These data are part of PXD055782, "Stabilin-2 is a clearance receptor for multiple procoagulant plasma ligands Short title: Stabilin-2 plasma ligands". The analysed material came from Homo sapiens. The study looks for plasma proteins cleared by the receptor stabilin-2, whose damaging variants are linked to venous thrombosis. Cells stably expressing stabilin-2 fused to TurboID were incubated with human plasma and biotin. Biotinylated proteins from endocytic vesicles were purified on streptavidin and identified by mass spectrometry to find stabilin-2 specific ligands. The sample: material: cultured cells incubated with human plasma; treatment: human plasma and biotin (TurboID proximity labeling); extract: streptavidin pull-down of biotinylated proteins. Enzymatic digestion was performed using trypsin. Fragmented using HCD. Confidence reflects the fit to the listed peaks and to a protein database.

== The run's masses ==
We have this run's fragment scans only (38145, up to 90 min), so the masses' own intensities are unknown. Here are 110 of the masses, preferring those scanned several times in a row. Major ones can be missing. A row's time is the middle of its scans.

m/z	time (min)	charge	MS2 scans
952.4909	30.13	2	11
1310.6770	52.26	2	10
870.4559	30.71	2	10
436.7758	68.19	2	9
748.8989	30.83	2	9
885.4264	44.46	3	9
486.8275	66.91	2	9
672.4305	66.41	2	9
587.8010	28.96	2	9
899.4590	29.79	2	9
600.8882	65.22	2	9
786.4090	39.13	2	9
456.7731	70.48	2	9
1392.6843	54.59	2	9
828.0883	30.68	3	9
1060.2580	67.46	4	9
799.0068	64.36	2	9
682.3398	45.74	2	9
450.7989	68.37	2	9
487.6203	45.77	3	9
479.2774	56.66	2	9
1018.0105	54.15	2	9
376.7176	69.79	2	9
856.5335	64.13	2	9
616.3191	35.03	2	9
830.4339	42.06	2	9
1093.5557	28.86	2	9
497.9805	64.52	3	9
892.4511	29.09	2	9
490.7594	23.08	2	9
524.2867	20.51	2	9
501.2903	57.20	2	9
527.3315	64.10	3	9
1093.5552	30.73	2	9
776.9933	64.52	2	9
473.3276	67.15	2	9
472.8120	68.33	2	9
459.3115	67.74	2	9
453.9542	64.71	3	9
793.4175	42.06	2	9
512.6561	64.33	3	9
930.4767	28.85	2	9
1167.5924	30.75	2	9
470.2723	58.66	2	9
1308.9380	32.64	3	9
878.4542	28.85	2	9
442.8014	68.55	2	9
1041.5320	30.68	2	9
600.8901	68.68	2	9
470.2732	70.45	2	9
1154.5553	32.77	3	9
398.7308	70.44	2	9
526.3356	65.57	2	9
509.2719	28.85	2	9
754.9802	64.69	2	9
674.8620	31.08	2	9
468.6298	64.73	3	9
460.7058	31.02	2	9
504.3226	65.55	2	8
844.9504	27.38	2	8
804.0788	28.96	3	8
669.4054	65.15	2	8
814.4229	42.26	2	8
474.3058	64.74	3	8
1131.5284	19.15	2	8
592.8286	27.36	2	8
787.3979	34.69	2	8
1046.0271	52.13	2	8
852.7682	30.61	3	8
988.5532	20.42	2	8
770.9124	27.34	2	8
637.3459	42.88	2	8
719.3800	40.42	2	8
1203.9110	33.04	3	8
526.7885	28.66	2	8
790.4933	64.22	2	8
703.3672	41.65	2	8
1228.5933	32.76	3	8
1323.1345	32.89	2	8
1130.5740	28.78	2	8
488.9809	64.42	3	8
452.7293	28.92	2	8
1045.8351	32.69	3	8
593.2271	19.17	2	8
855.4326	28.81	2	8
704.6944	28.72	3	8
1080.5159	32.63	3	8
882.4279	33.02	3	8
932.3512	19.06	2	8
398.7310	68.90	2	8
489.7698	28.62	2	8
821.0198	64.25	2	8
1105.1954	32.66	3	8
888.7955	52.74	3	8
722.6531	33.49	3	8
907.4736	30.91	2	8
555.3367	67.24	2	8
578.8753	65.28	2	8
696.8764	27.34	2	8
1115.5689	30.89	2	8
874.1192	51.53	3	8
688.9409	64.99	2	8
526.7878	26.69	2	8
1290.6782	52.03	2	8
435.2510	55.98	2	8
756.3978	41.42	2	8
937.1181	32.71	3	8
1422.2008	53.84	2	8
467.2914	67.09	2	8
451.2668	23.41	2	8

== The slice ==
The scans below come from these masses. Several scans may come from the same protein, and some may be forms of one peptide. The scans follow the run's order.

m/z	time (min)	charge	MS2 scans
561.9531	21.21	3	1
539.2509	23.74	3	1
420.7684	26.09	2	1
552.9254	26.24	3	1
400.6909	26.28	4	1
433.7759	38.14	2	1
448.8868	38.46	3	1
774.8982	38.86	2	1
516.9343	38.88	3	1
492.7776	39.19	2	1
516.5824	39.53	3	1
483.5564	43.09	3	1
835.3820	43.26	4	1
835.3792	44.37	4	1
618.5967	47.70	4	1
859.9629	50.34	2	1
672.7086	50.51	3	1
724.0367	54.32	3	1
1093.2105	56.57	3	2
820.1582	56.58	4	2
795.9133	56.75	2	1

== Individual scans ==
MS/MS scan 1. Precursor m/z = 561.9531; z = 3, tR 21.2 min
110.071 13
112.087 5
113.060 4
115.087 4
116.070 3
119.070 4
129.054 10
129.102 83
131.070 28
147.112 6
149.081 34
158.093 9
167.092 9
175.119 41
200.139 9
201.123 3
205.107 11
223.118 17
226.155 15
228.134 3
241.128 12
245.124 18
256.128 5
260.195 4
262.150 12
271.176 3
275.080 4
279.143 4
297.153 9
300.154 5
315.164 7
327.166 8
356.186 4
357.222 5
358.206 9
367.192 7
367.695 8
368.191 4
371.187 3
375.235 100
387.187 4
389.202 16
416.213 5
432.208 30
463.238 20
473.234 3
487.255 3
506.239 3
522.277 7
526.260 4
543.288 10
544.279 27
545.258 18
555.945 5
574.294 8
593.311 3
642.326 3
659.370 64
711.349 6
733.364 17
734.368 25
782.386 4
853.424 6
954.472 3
Best hit: RHLDAHTAAHSQSPR
Chance of being right: 0.90
Fragment matches:
110.071 13 immonium H
112.087 5 immonium R-NH3
113.060 4 unknown
115.087 4 unknown
116.070 3 unknown
119.070 4 unknown
129.054 10 unknown
129.102 83 unknown
131.070 28 unknown
147.112 6 unknown
149.081 34 unknown
158.093 9 y1-NH3
167.092 9 unknown
175.119 41 y1
200.139 9 unknown
201.123 3 unknown
205.107 11 unknown
223.118 17 unknown
226.155 15 unknown
228.134 3 unknown
241.128 12 unknown
245.124 18 unknown
256.128 5 unknown
260.195 4 unknown
262.150 12 unknown
271.176 3 unknown
275.080 4 unknown
279.143 4 unknown
297.153 9 unknown
300.154 5 unknown
315.164 7 unknown
327.166 8 unknown
356.186 4 unknown
357.222 5 unknown
358.206 9 unknown
367.192 7 unknown
367.695 8 unknown
368.191 4 unknown
371.187 3 unknown
375.235 100 unknown
387.187 4 unknown
389.202 16 unknown
416.213 5 b7(2+)
432.208 30 unknown
463.238 20 unknown
473.234 3 unknown
487.255 3 y4
506.239 3 unknown
522.277 7 b4
526.260 4 unknown
543.288 10 unknown
544.279 27 unknown
545.258 18 unknown
555.945 5 precursor-H2O(3+)
574.294 8 y5
593.311 3 b5
642.326 3 unknown
659.370 64 unknown
711.349 6 y6
733.364 17 unknown
734.368 25 unknown
782.386 4 y7
853.424 6 y8
954.472 3 y9

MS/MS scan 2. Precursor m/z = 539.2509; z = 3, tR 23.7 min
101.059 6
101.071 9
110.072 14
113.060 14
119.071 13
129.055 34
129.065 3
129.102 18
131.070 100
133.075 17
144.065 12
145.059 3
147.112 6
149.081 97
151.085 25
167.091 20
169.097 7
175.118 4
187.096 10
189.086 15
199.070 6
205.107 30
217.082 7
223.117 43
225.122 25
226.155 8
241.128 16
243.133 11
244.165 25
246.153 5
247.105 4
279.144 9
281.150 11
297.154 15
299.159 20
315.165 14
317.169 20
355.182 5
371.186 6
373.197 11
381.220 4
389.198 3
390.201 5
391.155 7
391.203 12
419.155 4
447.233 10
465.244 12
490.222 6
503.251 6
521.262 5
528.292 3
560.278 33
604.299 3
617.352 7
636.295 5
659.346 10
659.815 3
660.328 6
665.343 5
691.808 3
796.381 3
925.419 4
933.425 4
Best hit: DTQAM(+15.99)KEMHFHPK
Chance of being right: 0.90
Fragment matches:
101.059 6 unknown
101.071 9 immonium Q
110.072 14 immonium H
113.060 14 unknown
119.071 13 unknown
129.055 34 unknown
129.065 3 unknown
129.102 18 y1-H2O
131.070 100 unknown
133.075 17 unknown
144.065 12 unknown
145.059 3 unknown
147.112 6 y1
149.081 97 unknown
151.085 25 unknown
167.091 20 unknown
169.097 7 unknown
175.118 4 unknown
187.096 10 unknown
189.086 15 a2
199.070 6 b2-H2O
205.107 30 unknown
217.082 7 b2
223.117 43 unknown
225.122 25 unknown
226.155 8 y2-H2O
241.128 16 unknown
243.133 11 unknown
244.165 25 y2
246.153 5 unknown
247.105 4 unknown
279.144 9 unknown
281.150 11 unknown
297.154 15 unknown
299.159 20 unknown
315.165 14 unknown
317.169 20 unknown
355.182 5 unknown
371.186 6 unknown
373.197 11 unknown
381.220 4 y3
389.198 3 unknown
390.201 5 unknown
391.155 7 unknown
391.203 12 unknown
419.155 4 unknown
447.233 10 unknown
465.244 12 unknown
490.222 6 unknown
503.251 6 unknown
521.262 5 unknown
528.292 3 y4
560.278 33 unknown
604.299 3 y10-CH4SO(2+)
617.352 7 unknown
636.295 5 y10(2+)
659.346 10 unknown
659.815 3 unknown
660.328 6 unknown
665.343 5 y5
691.808 3 y11-NH3(2+)
796.381 3 y6
925.419 4 y7
933.425 4 unknown

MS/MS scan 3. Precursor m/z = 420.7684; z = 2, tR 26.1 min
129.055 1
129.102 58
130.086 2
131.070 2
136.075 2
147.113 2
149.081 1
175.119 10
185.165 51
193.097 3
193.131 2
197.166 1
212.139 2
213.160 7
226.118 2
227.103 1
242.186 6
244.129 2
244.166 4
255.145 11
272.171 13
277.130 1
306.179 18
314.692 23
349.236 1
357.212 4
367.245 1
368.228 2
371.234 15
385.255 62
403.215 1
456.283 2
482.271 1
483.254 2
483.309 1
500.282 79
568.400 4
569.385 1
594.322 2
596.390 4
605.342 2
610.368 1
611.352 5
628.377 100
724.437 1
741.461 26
Best hit: VLKDLPR
Chance of being right: 0.99
Fragment matches:
129.055 1 unknown
129.102 58 unknown
130.086 2 unknown
131.070 2 unknown
136.075 2 unknown
147.113 2 unknown
149.081 1 unknown
175.119 10 y1
185.165 51 a2
193.097 3 unknown
193.131 2 unknown
197.166 1 unknown
212.139 2 unknown
213.160 7 b2
226.118 2 unknown
227.103 1 unknown
242.186 6 int(LK)
244.129 2 int(KD)
244.166 4 unknown
255.145 11 y2-NH3
272.171 13 y2
277.130 1 unknown
306.179 18 y5-NH3(2+)
314.692 23 y5(2+)
349.236 1 unknown
357.212 4 int(LKD)
367.245 1 y3-H2O
368.228 2 y3-NH3
371.234 15 y6(2+)
385.255 62 y3
403.215 1 unknown
456.283 2 b4
482.271 1 y4-H2O
483.254 2 y4-NH3
483.309 1 unknown
500.282 79 y4
568.400 4 unknown
569.385 1 unknown
594.322 2 unknown
596.390 4 unknown
605.342 2 unknown
610.368 1 y5-H2O
611.352 5 y5-NH3
628.377 100 y5
724.437 1 y6-NH3
741.461 26 y6

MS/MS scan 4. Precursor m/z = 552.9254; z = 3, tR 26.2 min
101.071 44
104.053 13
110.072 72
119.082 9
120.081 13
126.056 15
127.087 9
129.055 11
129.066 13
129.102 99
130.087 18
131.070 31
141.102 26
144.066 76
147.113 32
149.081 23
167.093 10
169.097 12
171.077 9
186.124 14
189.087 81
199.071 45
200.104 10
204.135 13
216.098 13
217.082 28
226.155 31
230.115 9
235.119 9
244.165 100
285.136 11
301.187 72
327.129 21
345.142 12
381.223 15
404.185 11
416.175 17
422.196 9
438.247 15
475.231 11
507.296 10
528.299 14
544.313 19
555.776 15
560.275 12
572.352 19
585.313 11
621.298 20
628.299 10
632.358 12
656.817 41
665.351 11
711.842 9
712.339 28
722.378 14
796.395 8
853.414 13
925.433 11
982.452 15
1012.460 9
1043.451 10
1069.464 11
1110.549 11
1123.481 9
Best hit: DTQAMKEMHFH(+57.02)PK
Chance of being right: 0.45
Competing matches: DTQAMKEMH(+57.02)FHPK (confidence 0.15); DTQAMKEM(+57.02)HFHPK (confidence 0.05); DTQAMK(+57.02)EMHFHPK (confidence 0.05)
The fragments leave the site open.
Fragment matches under the best match:
101.071 44 immonium Q
104.053 13 immonium M
110.072 72 immonium H
119.082 9 unknown
120.081 13 immonium F
126.056 15 unknown
127.087 9 unknown
129.055 11 unknown
129.066 13 unknown
129.102 99 y1-H2O
130.087 18 y1-NH3
131.070 31 unknown
141.102 26 unknown
144.066 76 unknown
147.113 32 y1
149.081 23 unknown
167.093 10 unknown
169.097 12 unknown
171.077 9 unknown
186.124 14 unknown
189.087 81 a2
199.071 45 b2-H2O
200.104 10 int(QA)
204.135 13 unknown
216.098 13 unknown
217.082 28 b2
226.155 31 y2-H2O
230.115 9 int(TQ)
235.119 9 unknown
244.165 100 y2
285.136 11 int(HF)
301.187 72 unknown
327.129 21 b3-H2O
345.142 12 b3
381.223 15 unknown
404.185 11 unknown
416.175 17 b4
422.196 9 unknown
438.247 15 y3
475.231 11 unknown
507.296 10 unknown
528.299 14 unknown
544.313 19 unknown
555.776 15 y8(2+)
560.275 12 unknown
572.352 19 unknown
585.313 11 y4
621.298 20 y9(2+)
628.299 10 unknown
632.358 12 unknown
656.817 41 y10(2+)
665.351 11 unknown
711.842 9 y11-H2O(2+)
712.339 28 y11-NH3(2+)
722.378 14 y5
796.395 8 unknown
853.414 13 y6
925.433 11 unknown
982.452 15 y7
1012.460 9 unknown
1043.451 10 unknown
1069.464 11 unknown
1110.549 11 y8
1123.481 9 unknown

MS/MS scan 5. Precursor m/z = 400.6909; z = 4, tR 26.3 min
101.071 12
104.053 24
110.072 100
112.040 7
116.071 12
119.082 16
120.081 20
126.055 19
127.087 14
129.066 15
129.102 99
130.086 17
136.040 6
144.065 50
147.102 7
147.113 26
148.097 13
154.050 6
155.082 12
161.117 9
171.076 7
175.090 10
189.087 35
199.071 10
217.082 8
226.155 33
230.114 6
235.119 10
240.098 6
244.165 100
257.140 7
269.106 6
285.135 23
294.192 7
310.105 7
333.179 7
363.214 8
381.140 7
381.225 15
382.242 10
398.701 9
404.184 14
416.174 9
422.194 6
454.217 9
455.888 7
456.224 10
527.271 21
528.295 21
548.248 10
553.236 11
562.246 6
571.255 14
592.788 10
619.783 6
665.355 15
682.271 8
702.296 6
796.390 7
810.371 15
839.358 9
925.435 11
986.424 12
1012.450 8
Relative to scan 2, this peptide measures about 16.00 Da lighter. Shared peaks include scan 2's b2, y1, y2, y3, y4, y5, y6 and y7.
Best hit: DTQAMKEMHFHPK
Chance of being right: 0.99
Fragment matches:
101.071 12 immonium Q
104.053 24 immonium M
110.072 100 immonium H
112.040 7 unknown
116.071 12 unknown
119.082 16 unknown
120.081 20 immonium F
126.055 19 unknown
127.087 14 unknown
129.066 15 unknown
129.102 99 y1-H2O
130.086 17 y1-NH3
136.040 6 unknown
144.065 50 unknown
147.102 7 unknown
147.113 26 y1
148.097 13 unknown
154.050 6 unknown
155.082 12 unknown
161.117 9 unknown
171.076 7 unknown
175.090 10 unknown
189.087 35 a2
199.071 10 b2-H2O
217.082 8 b2
226.155 33 y2-H2O
230.114 6 int(TQ)
235.119 10 int(HP)
240.098 6 unknown
244.165 100 y2
257.140 7 int(HF-CO)
269.106 6 int(MH)
285.135 23 int(HF)
294.192 7 unknown
310.105 7 unknown
333.179 7 y5(2+)
363.214 8 y3-H2O
381.140 7 unknown
381.225 15 y3
382.242 10 unknown
398.701 9 y6(2+)
404.184 14 unknown
416.174 9 b4
422.194 6 int(HFH)
454.217 9 y7-H2O(2+)
455.888 7 unknown
456.224 10 unknown
527.271 21 y8(2+)
528.295 21 y4
548.248 10 unknown
553.236 11 int(MHFH)
562.246 6 unknown
571.255 14 unknown
592.788 10 y9(2+)
619.783 6 unknown
665.355 15 y5
682.271 8 unknown
702.296 6 unknown
796.390 7 y6
810.371 15 unknown
839.358 9 unknown
925.435 11 y7
986.424 12 unknown
1012.450 8 unknown

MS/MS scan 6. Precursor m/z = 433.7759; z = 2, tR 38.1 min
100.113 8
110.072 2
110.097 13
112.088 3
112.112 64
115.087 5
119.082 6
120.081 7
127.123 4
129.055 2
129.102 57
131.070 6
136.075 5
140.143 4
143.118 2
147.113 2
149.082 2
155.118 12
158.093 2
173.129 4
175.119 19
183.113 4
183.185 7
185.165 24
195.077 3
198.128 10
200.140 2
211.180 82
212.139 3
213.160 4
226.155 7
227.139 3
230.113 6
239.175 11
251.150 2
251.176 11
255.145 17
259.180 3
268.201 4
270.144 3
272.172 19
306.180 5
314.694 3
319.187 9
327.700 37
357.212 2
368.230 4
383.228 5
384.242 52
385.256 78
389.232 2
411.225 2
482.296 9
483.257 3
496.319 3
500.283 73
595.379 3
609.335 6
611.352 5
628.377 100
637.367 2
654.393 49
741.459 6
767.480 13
Best hit: (+26.02)-VLKDLPR
Chance of being right: 0.30
Fragment matches:
100.113 8 unknown
110.072 2 unknown
110.097 13 unknown
112.088 3 immonium R-NH3
112.112 64 unknown
115.087 5 unknown
119.082 6 unknown
120.081 7 unknown
127.123 4 unknown
129.055 2 unknown
129.102 57 unknown
131.070 6 unknown
136.075 5 unknown
140.143 4 unknown
143.118 2 unknown
147.113 2 unknown
149.082 2 unknown
155.118 12 unknown
158.093 2 y1-NH3
173.129 4 unknown
175.119 19 y1
183.113 4 unknown
183.185 7 unknown
185.165 24 unknown
195.077 3 unknown
198.128 10 unknown
200.140 2 unknown
211.180 82 a2
212.139 3 unknown
213.160 4 unknown
226.155 7 unknown
227.139 3 unknown
230.113 6 unknown
239.175 11 b2
251.150 2 unknown
251.176 11 unknown
255.145 17 y2-NH3
259.180 3 unknown
268.201 4 unknown
270.144 3 unknown
272.172 19 y2
306.180 5 y5-NH3(2+)
314.694 3 y5(2+)
319.187 9 unknown
327.700 37 unknown
357.212 2 int(LKD)
368.230 4 y3-NH3
383.228 5 unknown
384.242 52 unknown
385.256 78 y3
389.232 2 unknown
411.225 2 unknown
482.296 9 b4
483.257 3 y4-NH3
496.319 3 unknown
500.283 73 y4
595.379 3 b5
609.335 6 unknown
611.352 5 y5-NH3
628.377 100 y5
637.367 2 unknown
654.393 49 unknown
741.459 6 y6
767.480 13 unknown

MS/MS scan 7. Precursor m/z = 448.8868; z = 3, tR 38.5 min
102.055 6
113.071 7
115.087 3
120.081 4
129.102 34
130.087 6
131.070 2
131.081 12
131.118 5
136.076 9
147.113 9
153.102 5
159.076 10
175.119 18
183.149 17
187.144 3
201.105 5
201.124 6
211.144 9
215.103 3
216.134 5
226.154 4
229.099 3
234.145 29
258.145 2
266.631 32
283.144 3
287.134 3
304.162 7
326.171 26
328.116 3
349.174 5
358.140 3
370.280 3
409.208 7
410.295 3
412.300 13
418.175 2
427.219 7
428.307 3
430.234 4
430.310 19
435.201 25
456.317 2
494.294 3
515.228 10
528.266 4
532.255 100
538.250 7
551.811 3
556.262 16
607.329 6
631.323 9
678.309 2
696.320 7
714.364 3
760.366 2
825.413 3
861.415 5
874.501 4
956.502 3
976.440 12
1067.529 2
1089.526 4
Best hit: GTPLDTEVPMER
Chance of being right: 0.99
Fragment matches:
102.055 6 immonium E
113.071 7 unknown
115.087 3 unknown
120.081 4 unknown
129.102 34 unknown
130.087 6 unknown
131.070 2 unknown
131.081 12 a2
131.118 5 unknown
136.076 9 unknown
147.113 9 unknown
153.102 5 unknown
159.076 10 b2
175.119 18 y1
183.149 17 int(PL-CO)
187.144 3 unknown
201.105 5 int(PM-CO)
201.124 6 unknown
211.144 9 int(PL)
215.103 3 unknown
216.134 5 unknown
226.154 4 unknown
229.099 3 int(PM)
234.145 29 unknown
258.145 2 unknown
266.631 32 y4(2+)
283.144 3 unknown
287.134 3 y2-NH3
304.162 7 y2
326.171 26 int(PLD)
328.116 3 unknown
349.174 5 unknown
358.140 3 int(PME)
370.280 3 unknown
409.208 7 unknown
410.295 3 unknown
412.300 13 unknown
418.175 2 y3-NH3
427.219 7 int(TPLD)
428.307 3 unknown
430.234 4 unknown
430.310 19 unknown
435.201 25 y3
456.317 2 unknown
494.294 3 unknown
515.228 10 y4-NH3
528.266 4 unknown
532.255 100 y4
538.250 7 unknown
551.811 3 unknown
556.262 16 int(PLDTE)
607.329 6 unknown
631.323 9 y5
678.309 2 unknown
696.320 7 b7-H2O
714.364 3 unknown
760.366 2 y6
825.413 3 unknown
861.415 5 y7
874.501 4 unknown
956.502 3 unknown
976.440 12 y8
1067.529 2 unknown
1089.526 4 y9

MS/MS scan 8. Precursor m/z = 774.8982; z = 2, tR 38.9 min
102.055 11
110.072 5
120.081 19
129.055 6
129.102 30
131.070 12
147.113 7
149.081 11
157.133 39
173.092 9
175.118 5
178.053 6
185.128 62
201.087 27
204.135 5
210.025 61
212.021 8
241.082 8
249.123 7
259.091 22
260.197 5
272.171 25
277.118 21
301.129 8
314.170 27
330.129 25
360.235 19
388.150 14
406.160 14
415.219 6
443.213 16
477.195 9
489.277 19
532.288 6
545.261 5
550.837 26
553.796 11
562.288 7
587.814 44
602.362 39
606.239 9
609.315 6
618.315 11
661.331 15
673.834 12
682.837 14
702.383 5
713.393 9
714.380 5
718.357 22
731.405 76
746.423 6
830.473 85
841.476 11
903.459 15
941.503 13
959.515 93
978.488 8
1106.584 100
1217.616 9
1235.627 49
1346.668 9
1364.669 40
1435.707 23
Best hit: IAEEFEVELERGK
Chance of being right: 0.99
Fragment matches:
102.055 11 immonium E
110.072 5 unknown
120.081 19 immonium F
129.055 6 unknown
129.102 30 y1-H2O
131.070 12 unknown
147.113 7 y1
149.081 11 unknown
157.133 39 a2
173.092 9 int(AE-CO)
175.118 5 unknown
178.053 6 unknown
185.128 62 b2
201.087 27 int(AE)
204.135 5 y2
210.025 61 unknown
212.021 8 unknown
241.082 8 int(EE-H2O)
249.123 7 int(EF-CO)
259.091 22 int(EE)
260.197 5 unknown
272.171 25 unknown
277.118 21 int(EF)
301.129 8 unknown
314.170 27 b3
330.129 25 int(AEE)
360.235 19 y3
388.150 14 int(EEF-H2O)
406.160 14 int(EEF)
415.219 6 a4
443.213 16 b4
477.195 9 int(AEEF)
489.277 19 y4
532.288 6 unknown
545.261 5 unknown
550.837 26 unknown
553.796 11 y9(2+)
562.288 7 unknown
587.814 44 unknown
602.362 39 y5
606.239 9 unknown
609.315 6 y10-H2O(2+)
618.315 11 y10(2+)
661.331 15 unknown
673.834 12 y11-H2O(2+)
682.837 14 y11(2+)
702.383 5 unknown
713.393 9 y6-H2O
714.380 5 y6-NH3
718.357 22 y12(2+)
731.405 76 y6
746.423 6 unknown
830.473 85 y7
841.476 11 unknown
903.459 15 unknown
941.503 13 y8-H2O
959.515 93 y8
978.488 8 unknown
1106.584 100 y9
1217.616 9 y10-H2O
1235.627 49 y10
1346.668 9 y11-H2O
1364.669 40 y11
1435.707 23 y12

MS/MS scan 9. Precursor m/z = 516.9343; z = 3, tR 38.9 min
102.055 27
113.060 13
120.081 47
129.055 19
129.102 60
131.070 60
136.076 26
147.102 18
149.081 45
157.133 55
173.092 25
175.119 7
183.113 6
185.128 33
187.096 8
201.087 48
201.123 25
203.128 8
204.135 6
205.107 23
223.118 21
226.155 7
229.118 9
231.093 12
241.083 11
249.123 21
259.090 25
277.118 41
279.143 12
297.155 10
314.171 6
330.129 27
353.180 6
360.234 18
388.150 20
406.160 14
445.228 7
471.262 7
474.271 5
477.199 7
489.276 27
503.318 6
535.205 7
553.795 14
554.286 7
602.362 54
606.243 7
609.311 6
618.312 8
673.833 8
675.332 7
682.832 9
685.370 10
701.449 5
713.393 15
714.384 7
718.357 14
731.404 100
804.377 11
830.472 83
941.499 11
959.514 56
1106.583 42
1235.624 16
The same neutral mass as scan 8, in a different charge state and at about the same time. Shared peaks include scan 8's y7, y8, y9, y9(2+), y10, y10(2+), y11(2+) and y12(2+).
Best hit: IAEEFEVELERGK
Chance of being right: 0.99
Fragment matches:
102.055 27 immonium E
113.060 13 unknown
120.081 47 immonium F
129.055 19 unknown
129.102 60 y1-H2O
131.070 60 unknown
136.076 26 unknown
147.102 18 unknown
149.081 45 unknown
157.133 55 a2
173.092 25 int(AE-CO)
175.119 7 unknown
183.113 6 unknown
185.128 33 b2
187.096 8 unknown
201.087 48 int(AE)
201.123 25 int(EV-CO)
203.128 8 unknown
204.135 6 y2
205.107 23 unknown
223.118 21 unknown
226.155 7 unknown
229.118 9 int(EV)
231.093 12 unknown
241.083 11 int(EE-H2O)
249.123 21 int(EF-CO)
259.090 25 int(EE)
277.118 41 int(EF)
279.143 12 unknown
297.155 10 unknown
314.171 6 b3
330.129 27 int(AEE)
353.180 6 unknown
360.234 18 y3
388.150 20 int(EEF-H2O)
406.160 14 int(EEF)
445.228 7 unknown
471.262 7 y4-H2O
474.271 5 unknown
477.199 7 int(AEEF)
489.276 27 y4
503.318 6 unknown
535.205 7 int(EEFE)
553.795 14 y9(2+)
554.286 7 unknown
602.362 54 y5
606.243 7 unknown
609.311 6 y10-H2O(2+)
618.312 8 y10(2+)
673.833 8 y11-H2O(2+)
675.332 7 unknown
682.832 9 y11(2+)
685.370 10 unknown
701.449 5 unknown
713.393 15 y6-H2O
714.384 7 y6-NH3
718.357 14 y12(2+)
731.404 100 y6
804.377 11 unknown
830.472 83 y7
941.499 11 y8-H2O
959.514 56 y8
1106.583 42 y9
1235.624 16 y10

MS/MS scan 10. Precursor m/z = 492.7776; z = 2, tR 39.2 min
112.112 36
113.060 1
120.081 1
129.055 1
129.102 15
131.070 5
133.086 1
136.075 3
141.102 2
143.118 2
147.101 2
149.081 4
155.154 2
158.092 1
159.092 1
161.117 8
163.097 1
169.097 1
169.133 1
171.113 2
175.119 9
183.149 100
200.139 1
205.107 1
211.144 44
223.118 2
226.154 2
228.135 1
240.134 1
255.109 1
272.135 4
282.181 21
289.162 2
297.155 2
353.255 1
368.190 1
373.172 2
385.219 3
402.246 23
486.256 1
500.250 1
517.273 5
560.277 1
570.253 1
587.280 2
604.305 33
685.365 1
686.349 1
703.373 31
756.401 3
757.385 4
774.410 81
Best hit: (+26.02)-ALAVSDLNR
Chance of being right: 0.85
Fragment matches:
112.112 36 unknown
113.060 1 unknown
120.081 1 unknown
129.055 1 unknown
129.102 15 unknown
131.070 5 unknown
133.086 1 unknown
136.075 3 unknown
141.102 2 unknown
143.118 2 int(AV-CO)
147.101 2 unknown
149.081 4 unknown
155.154 2 unknown
158.092 1 y1-NH3
159.092 1 unknown
161.117 8 unknown
163.097 1 unknown
169.097 1 unknown
169.133 1 unknown
171.113 2 int(AV)
175.119 9 y1
183.149 100 a2
200.139 1 int(LN-CO)
205.107 1 unknown
211.144 44 b2
223.118 2 unknown
226.154 2 unknown
228.135 1 int(LN)
240.134 1 unknown
255.109 1 unknown
272.135 4 y2-NH3
282.181 21 b3
289.162 2 y2
297.155 2 unknown
353.255 1 unknown
368.190 1 unknown
373.172 2 int(AVSD)
385.219 3 y3-NH3
402.246 23 y3
486.256 1 unknown
500.250 1 y4-NH3
517.273 5 y4
560.277 1 unknown
570.253 1 unknown
587.280 2 y5-NH3
604.305 33 y5
685.365 1 y6-H2O
686.349 1 y6-NH3
703.373 31 y6
756.401 3 y7-H2O
757.385 4 y7-NH3
774.410 81 y7

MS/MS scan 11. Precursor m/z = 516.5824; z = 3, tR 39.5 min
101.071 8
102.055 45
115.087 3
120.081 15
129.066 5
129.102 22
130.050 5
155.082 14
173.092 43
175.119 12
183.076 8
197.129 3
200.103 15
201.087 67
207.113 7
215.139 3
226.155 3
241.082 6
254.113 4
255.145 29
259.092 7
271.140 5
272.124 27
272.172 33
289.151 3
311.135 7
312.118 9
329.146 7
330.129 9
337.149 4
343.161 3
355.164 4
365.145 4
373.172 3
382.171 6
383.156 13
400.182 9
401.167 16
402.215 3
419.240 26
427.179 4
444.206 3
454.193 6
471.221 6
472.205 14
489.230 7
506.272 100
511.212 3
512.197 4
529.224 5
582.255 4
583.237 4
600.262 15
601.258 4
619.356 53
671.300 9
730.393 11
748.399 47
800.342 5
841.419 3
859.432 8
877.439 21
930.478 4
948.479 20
Best hit: AEAEAQAEELSFPR
Chance of being right: 0.99
Fragment matches:
101.071 8 immonium Q
102.055 45 immonium E
115.087 3 unknown
120.081 15 immonium F
129.066 5 unknown
129.102 22 unknown
130.050 5 unknown
155.082 14 unknown
173.092 43 a2
175.119 12 y1
183.076 8 b2-H2O
197.129 3 unknown
200.103 15 int(AQ)
201.087 67 b2
207.113 7 unknown
215.139 3 unknown
226.155 3 unknown
241.082 6 int(EE-H2O)
254.113 4 b3-H2O
255.145 29 y2-NH3
259.092 7 int(EE)
271.140 5 int(AQA)
272.124 27 b3
272.172 33 y2
289.151 3 unknown
311.135 7 int(EAQ-H2O)
312.118 9 int(EAE-H2O)
329.146 7 int(EAQ)
330.129 9 int(EAE)
337.149 4 unknown
343.161 3 unknown
355.164 4 unknown
365.145 4 unknown
373.172 3 a4
382.171 6 unknown
383.156 13 b4-H2O
400.182 9 int(AEAQ)
401.167 16 b4
402.215 3 y3-NH3
419.240 26 y3
427.179 4 unknown
444.206 3 a5
454.193 6 b5-H2O
471.221 6 unknown
472.205 14 b5
489.230 7 unknown
506.272 100 y4
511.212 3 unknown
512.197 4 unknown
529.224 5 unknown
582.255 4 b6-H2O
583.237 4 b6-NH3
600.262 15 b6
601.258 4 unknown
619.356 53 y5
671.300 9 b7
730.393 11 y6-H2O
748.399 47 y6
800.342 5 b8
841.419 3 unknown
859.432 8 y7-H2O
877.439 21 y7
930.478 4 unknown
948.479 20 y8

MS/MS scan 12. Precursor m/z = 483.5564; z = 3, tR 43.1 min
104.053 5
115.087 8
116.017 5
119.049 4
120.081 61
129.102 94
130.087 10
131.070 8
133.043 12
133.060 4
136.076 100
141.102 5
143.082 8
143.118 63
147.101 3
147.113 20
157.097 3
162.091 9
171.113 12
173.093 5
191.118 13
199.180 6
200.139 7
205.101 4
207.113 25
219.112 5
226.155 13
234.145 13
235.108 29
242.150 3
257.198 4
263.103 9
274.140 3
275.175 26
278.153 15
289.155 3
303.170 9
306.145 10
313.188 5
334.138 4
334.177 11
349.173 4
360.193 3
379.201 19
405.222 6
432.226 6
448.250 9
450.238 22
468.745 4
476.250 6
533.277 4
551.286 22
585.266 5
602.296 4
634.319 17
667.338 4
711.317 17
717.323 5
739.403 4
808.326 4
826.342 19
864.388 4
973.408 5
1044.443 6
Best hit: GLYAAFDC(+57.02)TATMK
Chance of being right: 0.99
Fragment matches:
104.053 5 immonium M
115.087 8 int(AA-CO)
116.017 5 unknown
119.049 4 unknown
120.081 61 immonium F
129.102 94 y1-H2O
130.087 10 y1-NH3
131.070 8 unknown
133.043 12 immonium C(cam)
133.060 4 unknown
136.076 100 immonium Y
141.102 5 unknown
143.082 8 int(AA)
143.118 63 a2
147.101 3 unknown
147.113 20 y1
157.097 3 unknown
162.091 9 unknown
171.113 12 b2
173.093 5 int(TA)
191.118 13 int(AF-CO)
199.180 6 unknown
200.139 7 unknown
205.101 4 unknown
207.113 25 int(YA-CO)
219.112 5 int(AF)
226.155 13 unknown
234.145 13 unknown
235.108 29 int(YA)
242.150 3 unknown
257.198 4 unknown
263.103 9 int(FD)
274.140 3 int(TAT)
275.175 26 unknown
278.153 15 y2
289.155 3 unknown
303.170 9 unknown
306.145 10 int(YAA)
313.188 5 unknown
334.138 4 int(AFD)
334.177 11 b3
349.173 4 unknown
360.193 3 unknown
379.201 19 y3
405.222 6 unknown
432.226 6 y4-H2O
448.250 9 unknown
450.238 22 y4
468.745 4 unknown
476.250 6 b5
533.277 4 y5-H2O
551.286 22 y5
585.266 5 unknown
602.296 4 unknown
634.319 17 unknown
667.338 4 unknown
711.317 17 y6
717.323 5 unknown
739.403 4 unknown
808.326 4 y7-H2O
826.342 19 y7
864.388 4 unknown
973.408 5 y8
1044.443 6 y9

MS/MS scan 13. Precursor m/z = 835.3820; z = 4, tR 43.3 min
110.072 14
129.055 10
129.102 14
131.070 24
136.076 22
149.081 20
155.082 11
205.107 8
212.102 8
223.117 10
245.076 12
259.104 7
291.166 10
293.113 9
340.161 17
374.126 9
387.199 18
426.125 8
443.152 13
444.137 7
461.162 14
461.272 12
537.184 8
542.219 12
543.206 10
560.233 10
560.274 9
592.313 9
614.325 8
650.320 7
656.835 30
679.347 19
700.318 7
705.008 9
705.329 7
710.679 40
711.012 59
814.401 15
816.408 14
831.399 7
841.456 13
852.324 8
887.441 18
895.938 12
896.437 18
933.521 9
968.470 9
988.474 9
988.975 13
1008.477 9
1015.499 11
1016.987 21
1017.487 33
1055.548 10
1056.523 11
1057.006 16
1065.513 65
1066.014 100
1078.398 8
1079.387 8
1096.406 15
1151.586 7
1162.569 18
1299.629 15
Best hit: SGNSDVYEN(+0.98)EIPGGQYTNLHFQAHSMGLGSK
Chance of being right: 0.95
Fragment matches:
110.072 14 immonium H
129.055 10 unknown
129.102 14 y1-H2O
131.070 24 unknown
136.076 22 immonium Y
149.081 20 unknown
155.082 11 int(PG)
205.107 8 unknown
212.102 8 int(PGG)
223.117 10 unknown
245.076 12 int(EN(+0.98))
259.104 7 b3
291.166 10 y3
293.113 9 int(YE)
340.161 17 int(PGGQ)
374.126 9 unknown
387.199 18 unknown
426.125 8 unknown
443.152 13 b5-H2O
444.137 7 b5-NH3
461.162 14 b5
461.272 12 y5
537.184 8 int(YEN(+0.98)E)
542.219 12 b6-H2O
543.206 10 b6-NH3
560.233 10 b6
560.274 9 unknown
592.313 9 y6
614.325 8 unknown
650.320 7 y12(2+)
656.835 30 unknown
679.347 19 y7
700.318 7 unknown
705.008 9 unknown
705.329 7 unknown
710.679 40 y20(3+)
711.012 59 y20(3+) iso1
814.401 15 y15(2+)
816.408 14 y8
831.399 7 unknown
841.456 13 unknown
852.324 8 unknown
887.441 18 y9
895.938 12 y16(2+)
896.437 18 y16(2+) iso1
933.521 9 unknown
968.470 9 unknown
988.474 9 y18(2+)
988.975 13 y18(2+) iso1
1008.477 9 y19-NH3(2+)
1015.499 11 y10
1016.987 21 y19(2+)
1017.487 33 y19(2+) iso1
1055.548 10 unknown
1056.523 11 unknown
1057.006 16 y20-NH3(2+)
1065.513 65 y20(2+)
1066.014 100 y20(2+) iso1
1078.398 8 b10-H2O
1079.387 8 b10-NH3
1096.406 15 b10
1151.586 7 unknown
1162.569 18 y11
1299.629 15 y12

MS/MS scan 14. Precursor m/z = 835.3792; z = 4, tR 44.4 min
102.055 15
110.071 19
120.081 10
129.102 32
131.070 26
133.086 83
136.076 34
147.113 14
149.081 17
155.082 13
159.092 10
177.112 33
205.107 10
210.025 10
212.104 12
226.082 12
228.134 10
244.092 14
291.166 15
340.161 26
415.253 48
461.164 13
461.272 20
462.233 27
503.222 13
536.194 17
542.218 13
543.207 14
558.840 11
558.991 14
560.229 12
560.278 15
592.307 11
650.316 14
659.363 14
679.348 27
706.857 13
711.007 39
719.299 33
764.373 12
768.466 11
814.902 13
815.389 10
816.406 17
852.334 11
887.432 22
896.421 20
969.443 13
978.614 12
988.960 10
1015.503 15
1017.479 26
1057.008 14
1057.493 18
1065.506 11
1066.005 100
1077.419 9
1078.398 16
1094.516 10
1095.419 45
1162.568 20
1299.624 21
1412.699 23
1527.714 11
Same precursor as scan 13. A modification may sit on another residue here, which would move the fragments between the two sites. The peaks in common include that scan's y6, y7, y8, y9, y10, y11, y12 and y12(2+).
Best hit: SGNSDVYENEIPGGQYTN(+0.98)LHFQAHSMGLGSK
Chance of being right: 0.98
Fragment matches:
102.055 15 immonium E
110.071 19 immonium H
120.081 10 immonium F
129.102 32 y1-H2O
131.070 26 unknown
133.086 83 unknown
136.076 34 immonium Y
147.113 14 y1
149.081 17 unknown
155.082 13 int(PG)
159.092 10 unknown
177.112 33 unknown
205.107 10 unknown
210.025 10 unknown
212.104 12 int(PGG)
226.082 12 int(EN-H2O)
228.134 10 int(GLG)
244.092 14 int(EN)
291.166 15 y3
340.161 26 int(PGGQ)
415.253 48 unknown
461.164 13 b5
461.272 20 y5
462.233 27 unknown
503.222 13 int(PGGQY)
536.194 17 int(YENE)
542.218 13 b6-H2O
543.207 14 b6-NH3
558.840 11 unknown
558.991 14 unknown
560.229 12 b6
560.278 15 unknown
592.307 11 y6
650.316 14 y12(2+)
659.363 14 unknown
679.348 27 y7
706.857 13 y13(2+)
711.007 39 y20(3+)
719.299 33 unknown
764.373 12 y14(2+)
768.466 11 unknown
814.902 13 y15(2+)
815.389 10 unknown
816.406 17 y8
852.334 11 b8
887.432 22 y9
896.421 20 y16(2+)
969.443 13 unknown
978.614 12 unknown
988.960 10 y18(2+)
1015.503 15 y10
1017.479 26 y19(2+)
1057.008 14 y20-H2O(2+)
1057.493 18 y20-NH3(2+)
1065.506 11 y29(3+)
1066.005 100 y20(2+)
1077.419 9 b10-H2O
1078.398 16 b10-NH3
1094.516 10 unknown
1095.419 45 b10
1162.568 20 y11
1299.624 21 y12
1412.699 23 y13
1527.714 11 y14

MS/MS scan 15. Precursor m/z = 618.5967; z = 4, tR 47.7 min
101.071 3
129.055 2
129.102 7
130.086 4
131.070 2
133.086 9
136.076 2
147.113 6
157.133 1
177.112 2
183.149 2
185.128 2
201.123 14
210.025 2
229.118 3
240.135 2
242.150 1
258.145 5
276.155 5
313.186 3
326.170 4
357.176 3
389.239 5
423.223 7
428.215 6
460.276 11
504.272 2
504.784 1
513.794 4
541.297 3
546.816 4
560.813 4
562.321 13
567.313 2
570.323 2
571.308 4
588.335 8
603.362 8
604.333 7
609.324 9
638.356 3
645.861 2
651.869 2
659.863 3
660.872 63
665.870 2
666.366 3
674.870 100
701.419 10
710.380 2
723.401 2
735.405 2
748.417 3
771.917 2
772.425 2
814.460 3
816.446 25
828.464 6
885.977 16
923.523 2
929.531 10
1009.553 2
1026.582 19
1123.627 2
Best hit: DLPRVEGRPGASLPPLDLQALEK
Chance of being right: 0.99
Fragment matches:
101.071 3 immonium Q
129.055 2 unknown
129.102 7 y1-H2O
130.086 4 y1-NH3
131.070 2 unknown
133.086 9 unknown
136.076 2 unknown
147.113 6 y1
157.133 1 int(AL-CO)
177.112 2 unknown
183.149 2 unknown
185.128 2 int(AL)
201.123 14 a2
210.025 2 unknown
229.118 3 b2
240.135 2 unknown
242.150 1 int(LQ)
258.145 5 y2-H2O
276.155 5 y2
313.186 3 int(LQA)
326.170 4 b3
357.176 3 int(DLQ)
389.239 5 y3
423.223 7 int(PPLD)
428.215 6 int(DLQA)
460.276 11 y4
504.272 2 unknown
504.784 1 y9-H2O(2+)
513.794 4 y9(2+)
541.297 3 unknown
546.816 4 unknown
560.813 4 unknown
562.321 13 y10(2+)
567.313 2 int(PLDLQ)
570.323 2 y5-H2O
571.308 4 y5-NH3
588.335 8 y5
603.362 8 unknown
604.333 7 unknown
609.324 9 b12-H2O(2+)
638.356 3 unknown
645.861 2 unknown
651.869 2 unknown
659.863 3 unknown
660.872 63 unknown
665.870 2 b13-H2O(2+)
666.366 3 b13-H2O(2+) iso1
674.870 100 b13(2+)
701.419 10 y6
710.380 2 b6
723.401 2 b14(2+)
735.405 2 unknown
748.417 3 y21(3+)
771.917 2 b15(2+)
772.425 2 b15(2+) iso1
814.460 3 unknown
816.446 25 y7
828.464 6 b16(2+)
885.977 16 b17(2+)
923.523 2 unknown
929.531 10 y8
1009.553 2 y9-NH3
1026.582 19 y9
1123.627 2 y10

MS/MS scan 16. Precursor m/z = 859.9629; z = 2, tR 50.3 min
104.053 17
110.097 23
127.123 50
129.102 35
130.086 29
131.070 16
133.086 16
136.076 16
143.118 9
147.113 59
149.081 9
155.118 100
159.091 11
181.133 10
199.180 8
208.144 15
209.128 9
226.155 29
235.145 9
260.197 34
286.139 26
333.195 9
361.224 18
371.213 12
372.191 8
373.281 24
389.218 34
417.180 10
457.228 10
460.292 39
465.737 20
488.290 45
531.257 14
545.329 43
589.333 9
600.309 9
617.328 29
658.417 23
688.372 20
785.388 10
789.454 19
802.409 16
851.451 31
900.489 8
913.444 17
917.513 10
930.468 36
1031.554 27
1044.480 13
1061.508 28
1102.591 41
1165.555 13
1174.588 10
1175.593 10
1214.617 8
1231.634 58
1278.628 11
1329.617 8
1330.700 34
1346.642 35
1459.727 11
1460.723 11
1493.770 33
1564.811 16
Best hit: (+26.02)-KAYVEANQMLGDLIK
Chance of being right: 0.90
Fragment matches:
104.053 17 immonium M
110.097 23 unknown
127.123 50 a1
129.102 35 y1-H2O
130.086 29 y1-NH3
131.070 16 unknown
133.086 16 unknown
136.076 16 immonium Y
143.118 9 unknown
147.113 59 y1
149.081 9 unknown
155.118 100 b1
159.091 11 unknown
181.133 10 unknown
199.180 8 unknown
208.144 15 b2-H2O
209.128 9 b2-NH3
226.155 29 b2
235.145 9 unknown
260.197 34 y2
286.139 26 int(LGD)
333.195 9 unknown
361.224 18 a3
371.213 12 unknown
372.191 8 b3-NH3
373.281 24 y3
389.218 34 b3
417.180 10 int(MLGD)
457.228 10 b8-NH3(2+)
460.292 39 a4
465.737 20 b8(2+)
488.290 45 b4
531.257 14 b9(2+)
545.329 43 y5
589.333 9 a5
600.309 9 unknown
617.328 29 b5
658.417 23 y6
688.372 20 b6
785.388 10 b7-NH3
789.454 19 y7
802.409 16 b7
851.451 31 precursor-NH3(2+)
900.489 8 y8-NH3
913.444 17 b8-NH3
917.513 10 y8
930.468 36 b8
1031.554 27 y9
1044.480 13 b9-NH3
1061.508 28 b9
1102.591 41 y10
1165.555 13 unknown
1174.588 10 b10
1175.593 10 b10 iso1
1214.617 8 y11-NH3
1231.634 58 unknown
1278.628 11 unknown
1329.617 8 b12-NH3
1330.700 34 y12
1346.642 35 b12
1459.727 11 b13
1460.723 11 b13 iso1
1493.770 33 y13
1564.811 16 y14

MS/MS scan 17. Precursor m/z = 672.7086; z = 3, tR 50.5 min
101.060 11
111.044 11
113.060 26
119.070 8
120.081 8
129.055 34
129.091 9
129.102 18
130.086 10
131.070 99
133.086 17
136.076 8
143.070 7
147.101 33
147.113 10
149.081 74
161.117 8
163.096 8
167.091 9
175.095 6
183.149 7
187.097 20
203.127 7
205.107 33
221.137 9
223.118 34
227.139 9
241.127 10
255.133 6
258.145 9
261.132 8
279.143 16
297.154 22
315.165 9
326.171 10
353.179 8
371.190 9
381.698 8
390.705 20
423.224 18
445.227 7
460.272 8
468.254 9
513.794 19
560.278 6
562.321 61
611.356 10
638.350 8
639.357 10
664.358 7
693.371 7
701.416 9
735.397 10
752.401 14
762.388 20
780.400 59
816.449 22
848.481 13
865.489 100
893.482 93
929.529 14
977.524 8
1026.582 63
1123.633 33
Against scan 15, the neutral mass is about 455.25 Da lighter. Recurring here: scan 15's y4, y6, y7, y8, y9, y9(2+), y10 and y10(2+). Moved by the same mass: that scan's b6 to 255.133 (b2 here).
Best hit: (+26.02)-VEGRPGASLPPLDLQALEK
Chance of being right: 0.85
Fragment matches:
101.060 11 unknown
111.044 11 unknown
113.060 26 unknown
119.070 8 unknown
120.081 8 unknown
129.055 34 unknown
129.091 9 unknown
129.102 18 y1-H2O
130.086 10 y1-NH3
131.070 99 unknown
133.086 17 unknown
136.076 8 unknown
143.070 7 unknown
147.101 33 unknown
147.113 10 y1
149.081 74 unknown
161.117 8 unknown
163.096 8 unknown
167.091 9 unknown
175.095 6 unknown
183.149 7 unknown
187.097 20 unknown
203.127 7 unknown
205.107 33 unknown
221.137 9 unknown
223.118 34 unknown
227.139 9 a2
241.127 10 unknown
255.133 6 b2
258.145 9 y2-H2O
261.132 8 unknown
279.143 16 unknown
297.154 22 unknown
315.165 9 unknown
326.171 10 int(PLD)
353.179 8 unknown
371.190 9 unknown
381.698 8 b8-H2O(2+)
390.705 20 b8(2+)
423.224 18 int(PPLD)
445.227 7 unknown
460.272 8 y4
468.254 9 b4
513.794 19 y9(2+)
560.278 6 unknown
562.321 61 y10(2+)
611.356 10 unknown
638.350 8 int(PLDLQA)
639.357 10 unknown
664.358 7 unknown
693.371 7 b7
701.416 9 y6
735.397 10 unknown
752.401 14 a8
762.388 20 b8-H2O
780.400 59 b8
816.449 22 y7
848.481 13 unknown
865.489 100 a9
893.482 93 b9
929.529 14 y8
977.524 8 unknown
1026.582 63 y9
1123.633 33 y10

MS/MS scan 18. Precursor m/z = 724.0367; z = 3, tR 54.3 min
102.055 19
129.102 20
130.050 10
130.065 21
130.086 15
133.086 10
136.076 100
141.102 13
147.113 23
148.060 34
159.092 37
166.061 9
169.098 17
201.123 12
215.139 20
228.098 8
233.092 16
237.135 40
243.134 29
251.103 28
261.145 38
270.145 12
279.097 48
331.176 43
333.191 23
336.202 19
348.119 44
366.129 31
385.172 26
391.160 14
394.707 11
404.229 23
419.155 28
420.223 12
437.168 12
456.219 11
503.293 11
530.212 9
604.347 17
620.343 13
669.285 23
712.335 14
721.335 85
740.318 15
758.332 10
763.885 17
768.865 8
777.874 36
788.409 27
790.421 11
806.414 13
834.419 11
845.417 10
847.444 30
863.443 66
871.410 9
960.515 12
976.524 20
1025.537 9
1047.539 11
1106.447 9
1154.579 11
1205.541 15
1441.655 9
Best hit: VHVTKDMTLEGDDLILEIE
Chance of being right: 0.99
Fragment matches:
102.055 19 immonium E
129.102 20 unknown
130.050 10 y1-H2O
130.065 21 unknown
130.086 15 unknown
133.086 10 unknown
136.076 100 unknown
141.102 13 unknown
147.113 23 unknown
148.060 34 y1
159.092 37 unknown
166.061 9 unknown
169.098 17 unknown
201.123 12 unknown
215.139 20 unknown
228.098 8 unknown
233.092 16 unknown
237.135 40 b2
243.134 29 y2-H2O
251.103 28 unknown
261.145 38 y2
270.145 12 unknown
279.097 48 unknown
331.176 43 unknown
333.191 23 unknown
336.202 19 b3
348.119 44 int(DMT)
366.129 31 unknown
385.172 26 unknown
391.160 14 unknown
394.707 11 unknown
404.229 23 unknown
419.155 28 unknown
420.223 12 unknown
437.168 12 unknown
456.219 11 unknown
503.293 11 unknown
530.212 9 unknown
604.347 17 unknown
620.343 13 unknown
669.285 23 unknown
712.335 14 b13-H2O(2+)
721.335 85 b13(2+)
740.318 15 unknown
758.332 10 unknown
763.885 17 unknown
768.865 8 b14-H2O(2+)
777.874 36 b14(2+)
788.409 27 unknown
790.421 11 unknown
806.414 13 unknown
834.419 11 b15(2+)
845.417 10 unknown
847.444 30 unknown
863.443 66 unknown
871.410 9 unknown
960.515 12 unknown
976.524 20 unknown
1025.537 9 b9
1047.539 11 unknown
1106.447 9 unknown
1154.579 11 b10
1205.541 15 unknown
1441.655 9 b13

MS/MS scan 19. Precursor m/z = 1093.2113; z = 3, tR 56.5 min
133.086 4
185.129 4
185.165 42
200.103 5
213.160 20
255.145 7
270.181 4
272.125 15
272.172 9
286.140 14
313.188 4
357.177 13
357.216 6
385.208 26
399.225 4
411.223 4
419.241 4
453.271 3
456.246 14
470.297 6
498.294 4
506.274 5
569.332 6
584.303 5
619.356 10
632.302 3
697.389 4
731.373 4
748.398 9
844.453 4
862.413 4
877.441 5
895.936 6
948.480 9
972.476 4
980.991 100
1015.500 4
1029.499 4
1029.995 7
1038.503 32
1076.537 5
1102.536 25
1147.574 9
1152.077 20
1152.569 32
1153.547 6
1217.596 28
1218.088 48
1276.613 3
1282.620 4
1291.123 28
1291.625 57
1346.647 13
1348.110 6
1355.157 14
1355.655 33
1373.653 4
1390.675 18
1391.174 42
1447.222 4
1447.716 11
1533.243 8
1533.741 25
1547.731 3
Compared with scan 11, this peptide measures about 1729.89 Da heavier. Shared peaks include scan 11's y2, y3, y4, y5, y6, y7 and y8.
Best hit: IVGDLAQFMVQN(+0.98)GLSRAEAEAQAEELSFPR
Chance of being right: 0.99
Fragment matches:
133.086 4 unknown
185.129 4 int(LA)
185.165 42 a2
200.103 5 int(AQ)
213.160 20 b2
255.145 7 y2-NH3
270.181 4 b3
272.125 15 int(VGD)
272.172 9 y2
286.140 14 int(GDL)
313.188 4 int(LAQ)
357.177 13 int(GDLA)
357.216 6 a4
385.208 26 b4
399.225 4 unknown
411.223 4 unknown
419.241 4 y3
453.271 3 unknown
456.246 14 unknown
470.297 6 a5
498.294 4 b5
506.274 5 y4
569.332 6 b6
584.303 5 unknown
619.356 10 y5
632.302 3 unknown
697.389 4 b7
731.373 4 y6-NH3
748.398 9 y6
844.453 4 b8
862.413 4 unknown
877.441 5 y7
895.936 6 y16(2+)
948.480 9 y8
972.476 4 y18-NH3(2+)
980.991 100 y18(2+)
1015.500 4 unknown
1029.499 4 y19-H2O(2+)
1029.995 7 y19-NH3(2+)
1038.503 32 y19(2+)
1076.537 5 y9
1102.536 25 y20(2+)
1147.574 9 y10
1152.077 20 y21(2+)
1152.569 32 y21(2+) iso1
1153.547 6 unknown
1217.596 28 y22(2+)
1218.088 48 y22(2+) iso1
1276.613 3 y11
1282.620 4 y23-NH3(2+)
1291.123 28 y23(2+)
1291.625 57 y23(2+) iso1
1346.647 13 y24-NH3(2+)
1348.110 6 unknown
1355.157 14 y24(2+)
1355.655 33 y24(2+) iso1
1373.653 4 unknown
1390.675 18 y25(2+)
1391.174 42 y25(2+) iso1
1447.222 4 y26(2+)
1447.716 11 y26(2+) iso1
1533.243 8 y28(2+)
1533.741 25 y28(2+) iso1
1547.731 3 y14

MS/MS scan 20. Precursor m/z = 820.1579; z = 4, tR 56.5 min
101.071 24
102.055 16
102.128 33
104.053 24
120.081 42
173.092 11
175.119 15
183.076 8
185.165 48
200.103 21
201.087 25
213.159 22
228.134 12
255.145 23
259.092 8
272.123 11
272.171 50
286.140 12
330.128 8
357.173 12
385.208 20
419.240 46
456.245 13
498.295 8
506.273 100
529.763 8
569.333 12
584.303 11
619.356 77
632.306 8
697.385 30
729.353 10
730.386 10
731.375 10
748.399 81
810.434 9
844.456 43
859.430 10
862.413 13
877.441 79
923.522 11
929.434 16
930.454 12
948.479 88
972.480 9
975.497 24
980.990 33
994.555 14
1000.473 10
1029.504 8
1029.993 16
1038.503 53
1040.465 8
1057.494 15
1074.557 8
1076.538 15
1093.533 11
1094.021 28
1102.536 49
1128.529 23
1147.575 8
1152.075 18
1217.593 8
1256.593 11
Same neutral mass as scan 19, at another charge and at about the same time. The peaks in common include that scan's y8, y9, y10, y18(2+), y19(2+), y20(2+), y21(2+) and y22(2+).
Best hit: IVGDLAQFMVQN(+0.98)GLSRAEAEAQAEELSFPR
Chance of being right: 0.98
Fragment matches:
101.071 24 immonium Q
102.055 16 immonium E
102.128 33 unknown
104.053 24 immonium M
120.081 42 immonium F
173.092 11 int(AE-CO)
175.119 15 y1
183.076 8 int(AE-H2O)
185.165 48 a2
200.103 21 int(AQ)
201.087 25 int(AE)
213.159 22 b2
228.134 12 int(VQ)
255.145 23 y2-NH3
259.092 8 int(EE)
272.123 11 int(VGD)
272.171 50 y2
286.140 12 int(GDL)
330.128 8 int(EAE)
357.173 12 unknown
385.208 20 b4
419.240 46 y3
456.245 13 unknown
498.295 8 b5
506.273 100 y4
529.763 8 y9-H2O(2+)
569.333 12 b6
584.303 11 unknown
619.356 77 y5
632.306 8 unknown
697.385 30 b7
729.353 10 unknown
730.386 10 y6-H2O
731.375 10 y6-NH3
748.399 81 y6
810.434 9 unknown
844.456 43 b8
859.430 10 y7-H2O
862.413 13 unknown
877.441 79 y7
923.522 11 unknown
929.434 16 unknown
930.454 12 unknown
948.479 88 y8
972.480 9 y18-NH3(2+)
975.497 24 b9
980.990 33 y18(2+)
994.555 14 unknown
1000.473 10 unknown
1029.504 8 y19-H2O(2+)
1029.993 16 y19-NH3(2+)
1038.503 53 y19(2+)
1040.465 8 unknown
1057.494 15 unknown
1074.557 8 b10
1076.538 15 y9
1093.533 11 y20-H2O(2+)
1094.021 28 y20-NH3(2+)
1102.536 49 y20(2+)
1128.529 23 unknown
1147.575 8 y10
1152.075 18 y21(2+)
1217.593 8 y22(2+)
1256.593 11 unknown

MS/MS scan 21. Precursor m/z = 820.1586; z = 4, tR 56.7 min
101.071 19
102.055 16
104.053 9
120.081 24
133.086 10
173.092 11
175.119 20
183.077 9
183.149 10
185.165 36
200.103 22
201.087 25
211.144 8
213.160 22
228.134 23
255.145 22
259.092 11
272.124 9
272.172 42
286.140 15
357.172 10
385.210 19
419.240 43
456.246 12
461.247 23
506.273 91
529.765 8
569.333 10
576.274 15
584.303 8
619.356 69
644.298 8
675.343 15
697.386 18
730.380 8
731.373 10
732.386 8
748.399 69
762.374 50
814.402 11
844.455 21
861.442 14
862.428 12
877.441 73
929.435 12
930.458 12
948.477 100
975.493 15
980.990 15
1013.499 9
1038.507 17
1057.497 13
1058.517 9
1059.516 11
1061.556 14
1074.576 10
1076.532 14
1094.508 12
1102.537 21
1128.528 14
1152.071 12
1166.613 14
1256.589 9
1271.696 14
Same precursor as scan 20 and at about the same time. The peaks in common include scan 20's y6, y7, y8, y9, y18(2+), y19(2+), y20(2+) and y21(2+).
Best hit: IVGDLAQFMVQN(+0.98)GLSRAEAEAQAEELSFPR
Chance of being right: 0.98
Fragment matches:
101.071 19 immonium Q
102.055 16 immonium E
104.053 9 immonium M
120.081 24 immonium F
133.086 10 unknown
173.092 11 int(AE-CO)
175.119 20 y1
183.077 9 int(AE-H2O)
183.149 10 unknown
185.165 36 a2
200.103 22 int(AQ)
201.087 25 int(AE)
211.144 8 unknown
213.160 22 b2
228.134 23 int(VQ)
255.145 22 y2-NH3
259.092 11 int(EE)
272.124 9 int(VGD)
272.172 42 y2
286.140 15 int(GDL)
357.172 10 unknown
385.210 19 b4
419.240 43 y3
456.246 12 unknown
461.247 23 unknown
506.273 91 y4
529.765 8 y9-H2O(2+)
569.333 10 b6
576.274 15 unknown
584.303 8 unknown
619.356 69 y5
644.298 8 unknown
675.343 15 unknown
697.386 18 b7
730.380 8 unknown
731.373 10 y6-NH3
732.386 8 unknown
748.399 69 y6
762.374 50 unknown
814.402 11 unknown
844.455 21 b8
861.442 14 unknown
862.428 12 unknown
877.441 73 y7
929.435 12 unknown
930.458 12 unknown
948.477 100 y8
975.493 15 b9
980.990 15 y18(2+)
1013.499 9 unknown
1038.507 17 y19(2+)
1057.497 13 unknown
1058.517 9 y9-H2O
1059.516 11 y9-NH3
1061.556 14 unknown
1074.576 10 b10
1076.532 14 y9
1094.508 12 unknown
1102.537 21 y20(2+)
1128.528 14 unknown
1152.071 12 y21(2+)
1166.613 14 unknown
1256.589 9 unknown
1271.696 14 unknown

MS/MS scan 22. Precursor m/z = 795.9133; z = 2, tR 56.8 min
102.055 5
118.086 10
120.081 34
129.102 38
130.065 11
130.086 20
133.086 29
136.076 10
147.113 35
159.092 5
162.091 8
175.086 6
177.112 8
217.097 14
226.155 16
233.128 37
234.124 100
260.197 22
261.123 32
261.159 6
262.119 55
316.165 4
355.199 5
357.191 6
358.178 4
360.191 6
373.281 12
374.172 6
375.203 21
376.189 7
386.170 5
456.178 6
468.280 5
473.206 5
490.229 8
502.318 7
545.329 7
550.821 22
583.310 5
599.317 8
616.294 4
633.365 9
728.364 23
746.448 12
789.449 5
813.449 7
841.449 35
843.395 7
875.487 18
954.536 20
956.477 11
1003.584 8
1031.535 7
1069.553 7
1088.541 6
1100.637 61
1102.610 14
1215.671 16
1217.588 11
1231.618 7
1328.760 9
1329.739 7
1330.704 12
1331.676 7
Against scan 16, this peptide measures about 128.10 Da lighter. Shared peaks include that scan's y1, y2, y3, y5, y7 and y12. Shifted by that mass: scan 16's b3 to 261.123 (b2 here), b4 to 360.191 (b3 here).
Best hit: (+26.02)-AYVEANQMLGDLIK
Chance of being right: 0.85
Fragment matches:
102.055 5 immonium E
118.086 10 unknown
120.081 34 unknown
129.102 38 y1-H2O
130.065 11 unknown
130.086 20 y1-NH3
133.086 29 unknown
136.076 10 immonium Y
147.113 35 y1
159.092 5 unknown
162.091 8 unknown
175.086 6 unknown
177.112 8 unknown
217.097 14 unknown
226.155 16 unknown
233.128 37 a2
234.124 100 unknown
260.197 22 y2
261.123 32 b2
261.159 6 unknown
262.119 55 unknown
316.165 4 unknown
355.199 5 unknown
357.191 6 unknown
358.178 4 unknown
360.191 6 b3
373.281 12 y3
374.172 6 unknown
375.203 21 unknown
376.189 7 unknown
386.170 5 unknown
456.178 6 unknown
468.280 5 unknown
473.206 5 unknown
490.229 8 unknown
502.318 7 unknown
545.329 7 y5
550.821 22 unknown
583.310 5 unknown
599.317 8 unknown
616.294 4 unknown
633.365 9 unknown
728.364 23 unknown
746.448 12 unknown
789.449 5 y7
813.449 7 unknown
841.449 35 unknown
843.395 7 unknown
875.487 18 unknown
954.536 20 unknown
956.477 11 unknown
1003.584 8 unknown
1031.535 7 unknown
1069.553 7 unknown
1088.541 6 unknown
1100.637 61 unknown
1102.610 14 unknown
1215.671 16 unknown
1217.588 11 unknown
1231.618 7 unknown
1328.760 9 unknown
1329.739 7 unknown
1330.704 12 y12
1331.676 7 unknown

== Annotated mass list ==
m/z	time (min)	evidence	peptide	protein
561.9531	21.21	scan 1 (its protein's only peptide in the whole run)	RHLDAHTAAHSQSPR	SUN1 (rests on one peptide)
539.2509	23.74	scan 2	DTQAM(+15.99)KEMHFHPK	PC
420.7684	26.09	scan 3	VLKDLPR	PC
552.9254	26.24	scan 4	DTQAMKEMHFH(+57.02)PK (only a guess)	PC, if the peptide is right
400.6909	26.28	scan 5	DTQAMKEMHFHPK	PC
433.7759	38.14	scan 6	(+26.02)-VLKDLPR (only a guess)	PC, if the peptide is right
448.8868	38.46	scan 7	GTPLDTEVPMER	PC
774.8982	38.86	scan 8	IAEEFEVELERGK	PC
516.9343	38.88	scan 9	IAEEFEVELERGK	PC
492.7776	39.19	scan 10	(+26.02)-ALAVSDLNR	PC
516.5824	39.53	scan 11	AEAEAQAEELSFPR	PC
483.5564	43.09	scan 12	GLYAAFDC(+57.02)TATMK	PC
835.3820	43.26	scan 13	SGNSDVYEN(+0.98)EIPGGQYTNLHFQAHSMGLGSK	PC
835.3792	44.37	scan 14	SGNSDVYENEIPGGQYTN(+0.98)LHFQAHSMGLGSK	PC
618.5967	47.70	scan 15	DLPRVEGRPGASLPPLDLQALEK	PC
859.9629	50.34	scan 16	(+26.02)-KAYVEANQMLGDLIK	PC
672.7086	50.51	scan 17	(+26.02)-VEGRPGASLPPLDLQALEK	PC
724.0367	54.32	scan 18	VHVTKDMTLEGDDLILEIE	PC
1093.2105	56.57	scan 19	IVGDLAQFMVQN(+0.98)GLSRAEAEAQAEELSFPR	PC
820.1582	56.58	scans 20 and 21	IVGDLAQFMVQN(+0.98)GLSRAEAEAQAEELSFPR	PC
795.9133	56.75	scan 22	(+26.02)-AYVEANQMLGDLIK	PC

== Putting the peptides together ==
- Scans 2, 3, 5, 7, 8, 9, 10, 11, 12, 13, 14, 15, 16, 17, 18, 19, 20, 21 and 22: 14 peptides of Pyruvate carboxylase, mitochondrial (PC, P11498). These scans cover residues 819-830, 843-886, 892-906, 913-942, 967-992, 1044-1056, 1062-1070, 1091-1103 and 1160-1178 of its 1178 residues. Scans 4 and 6 may belong here too.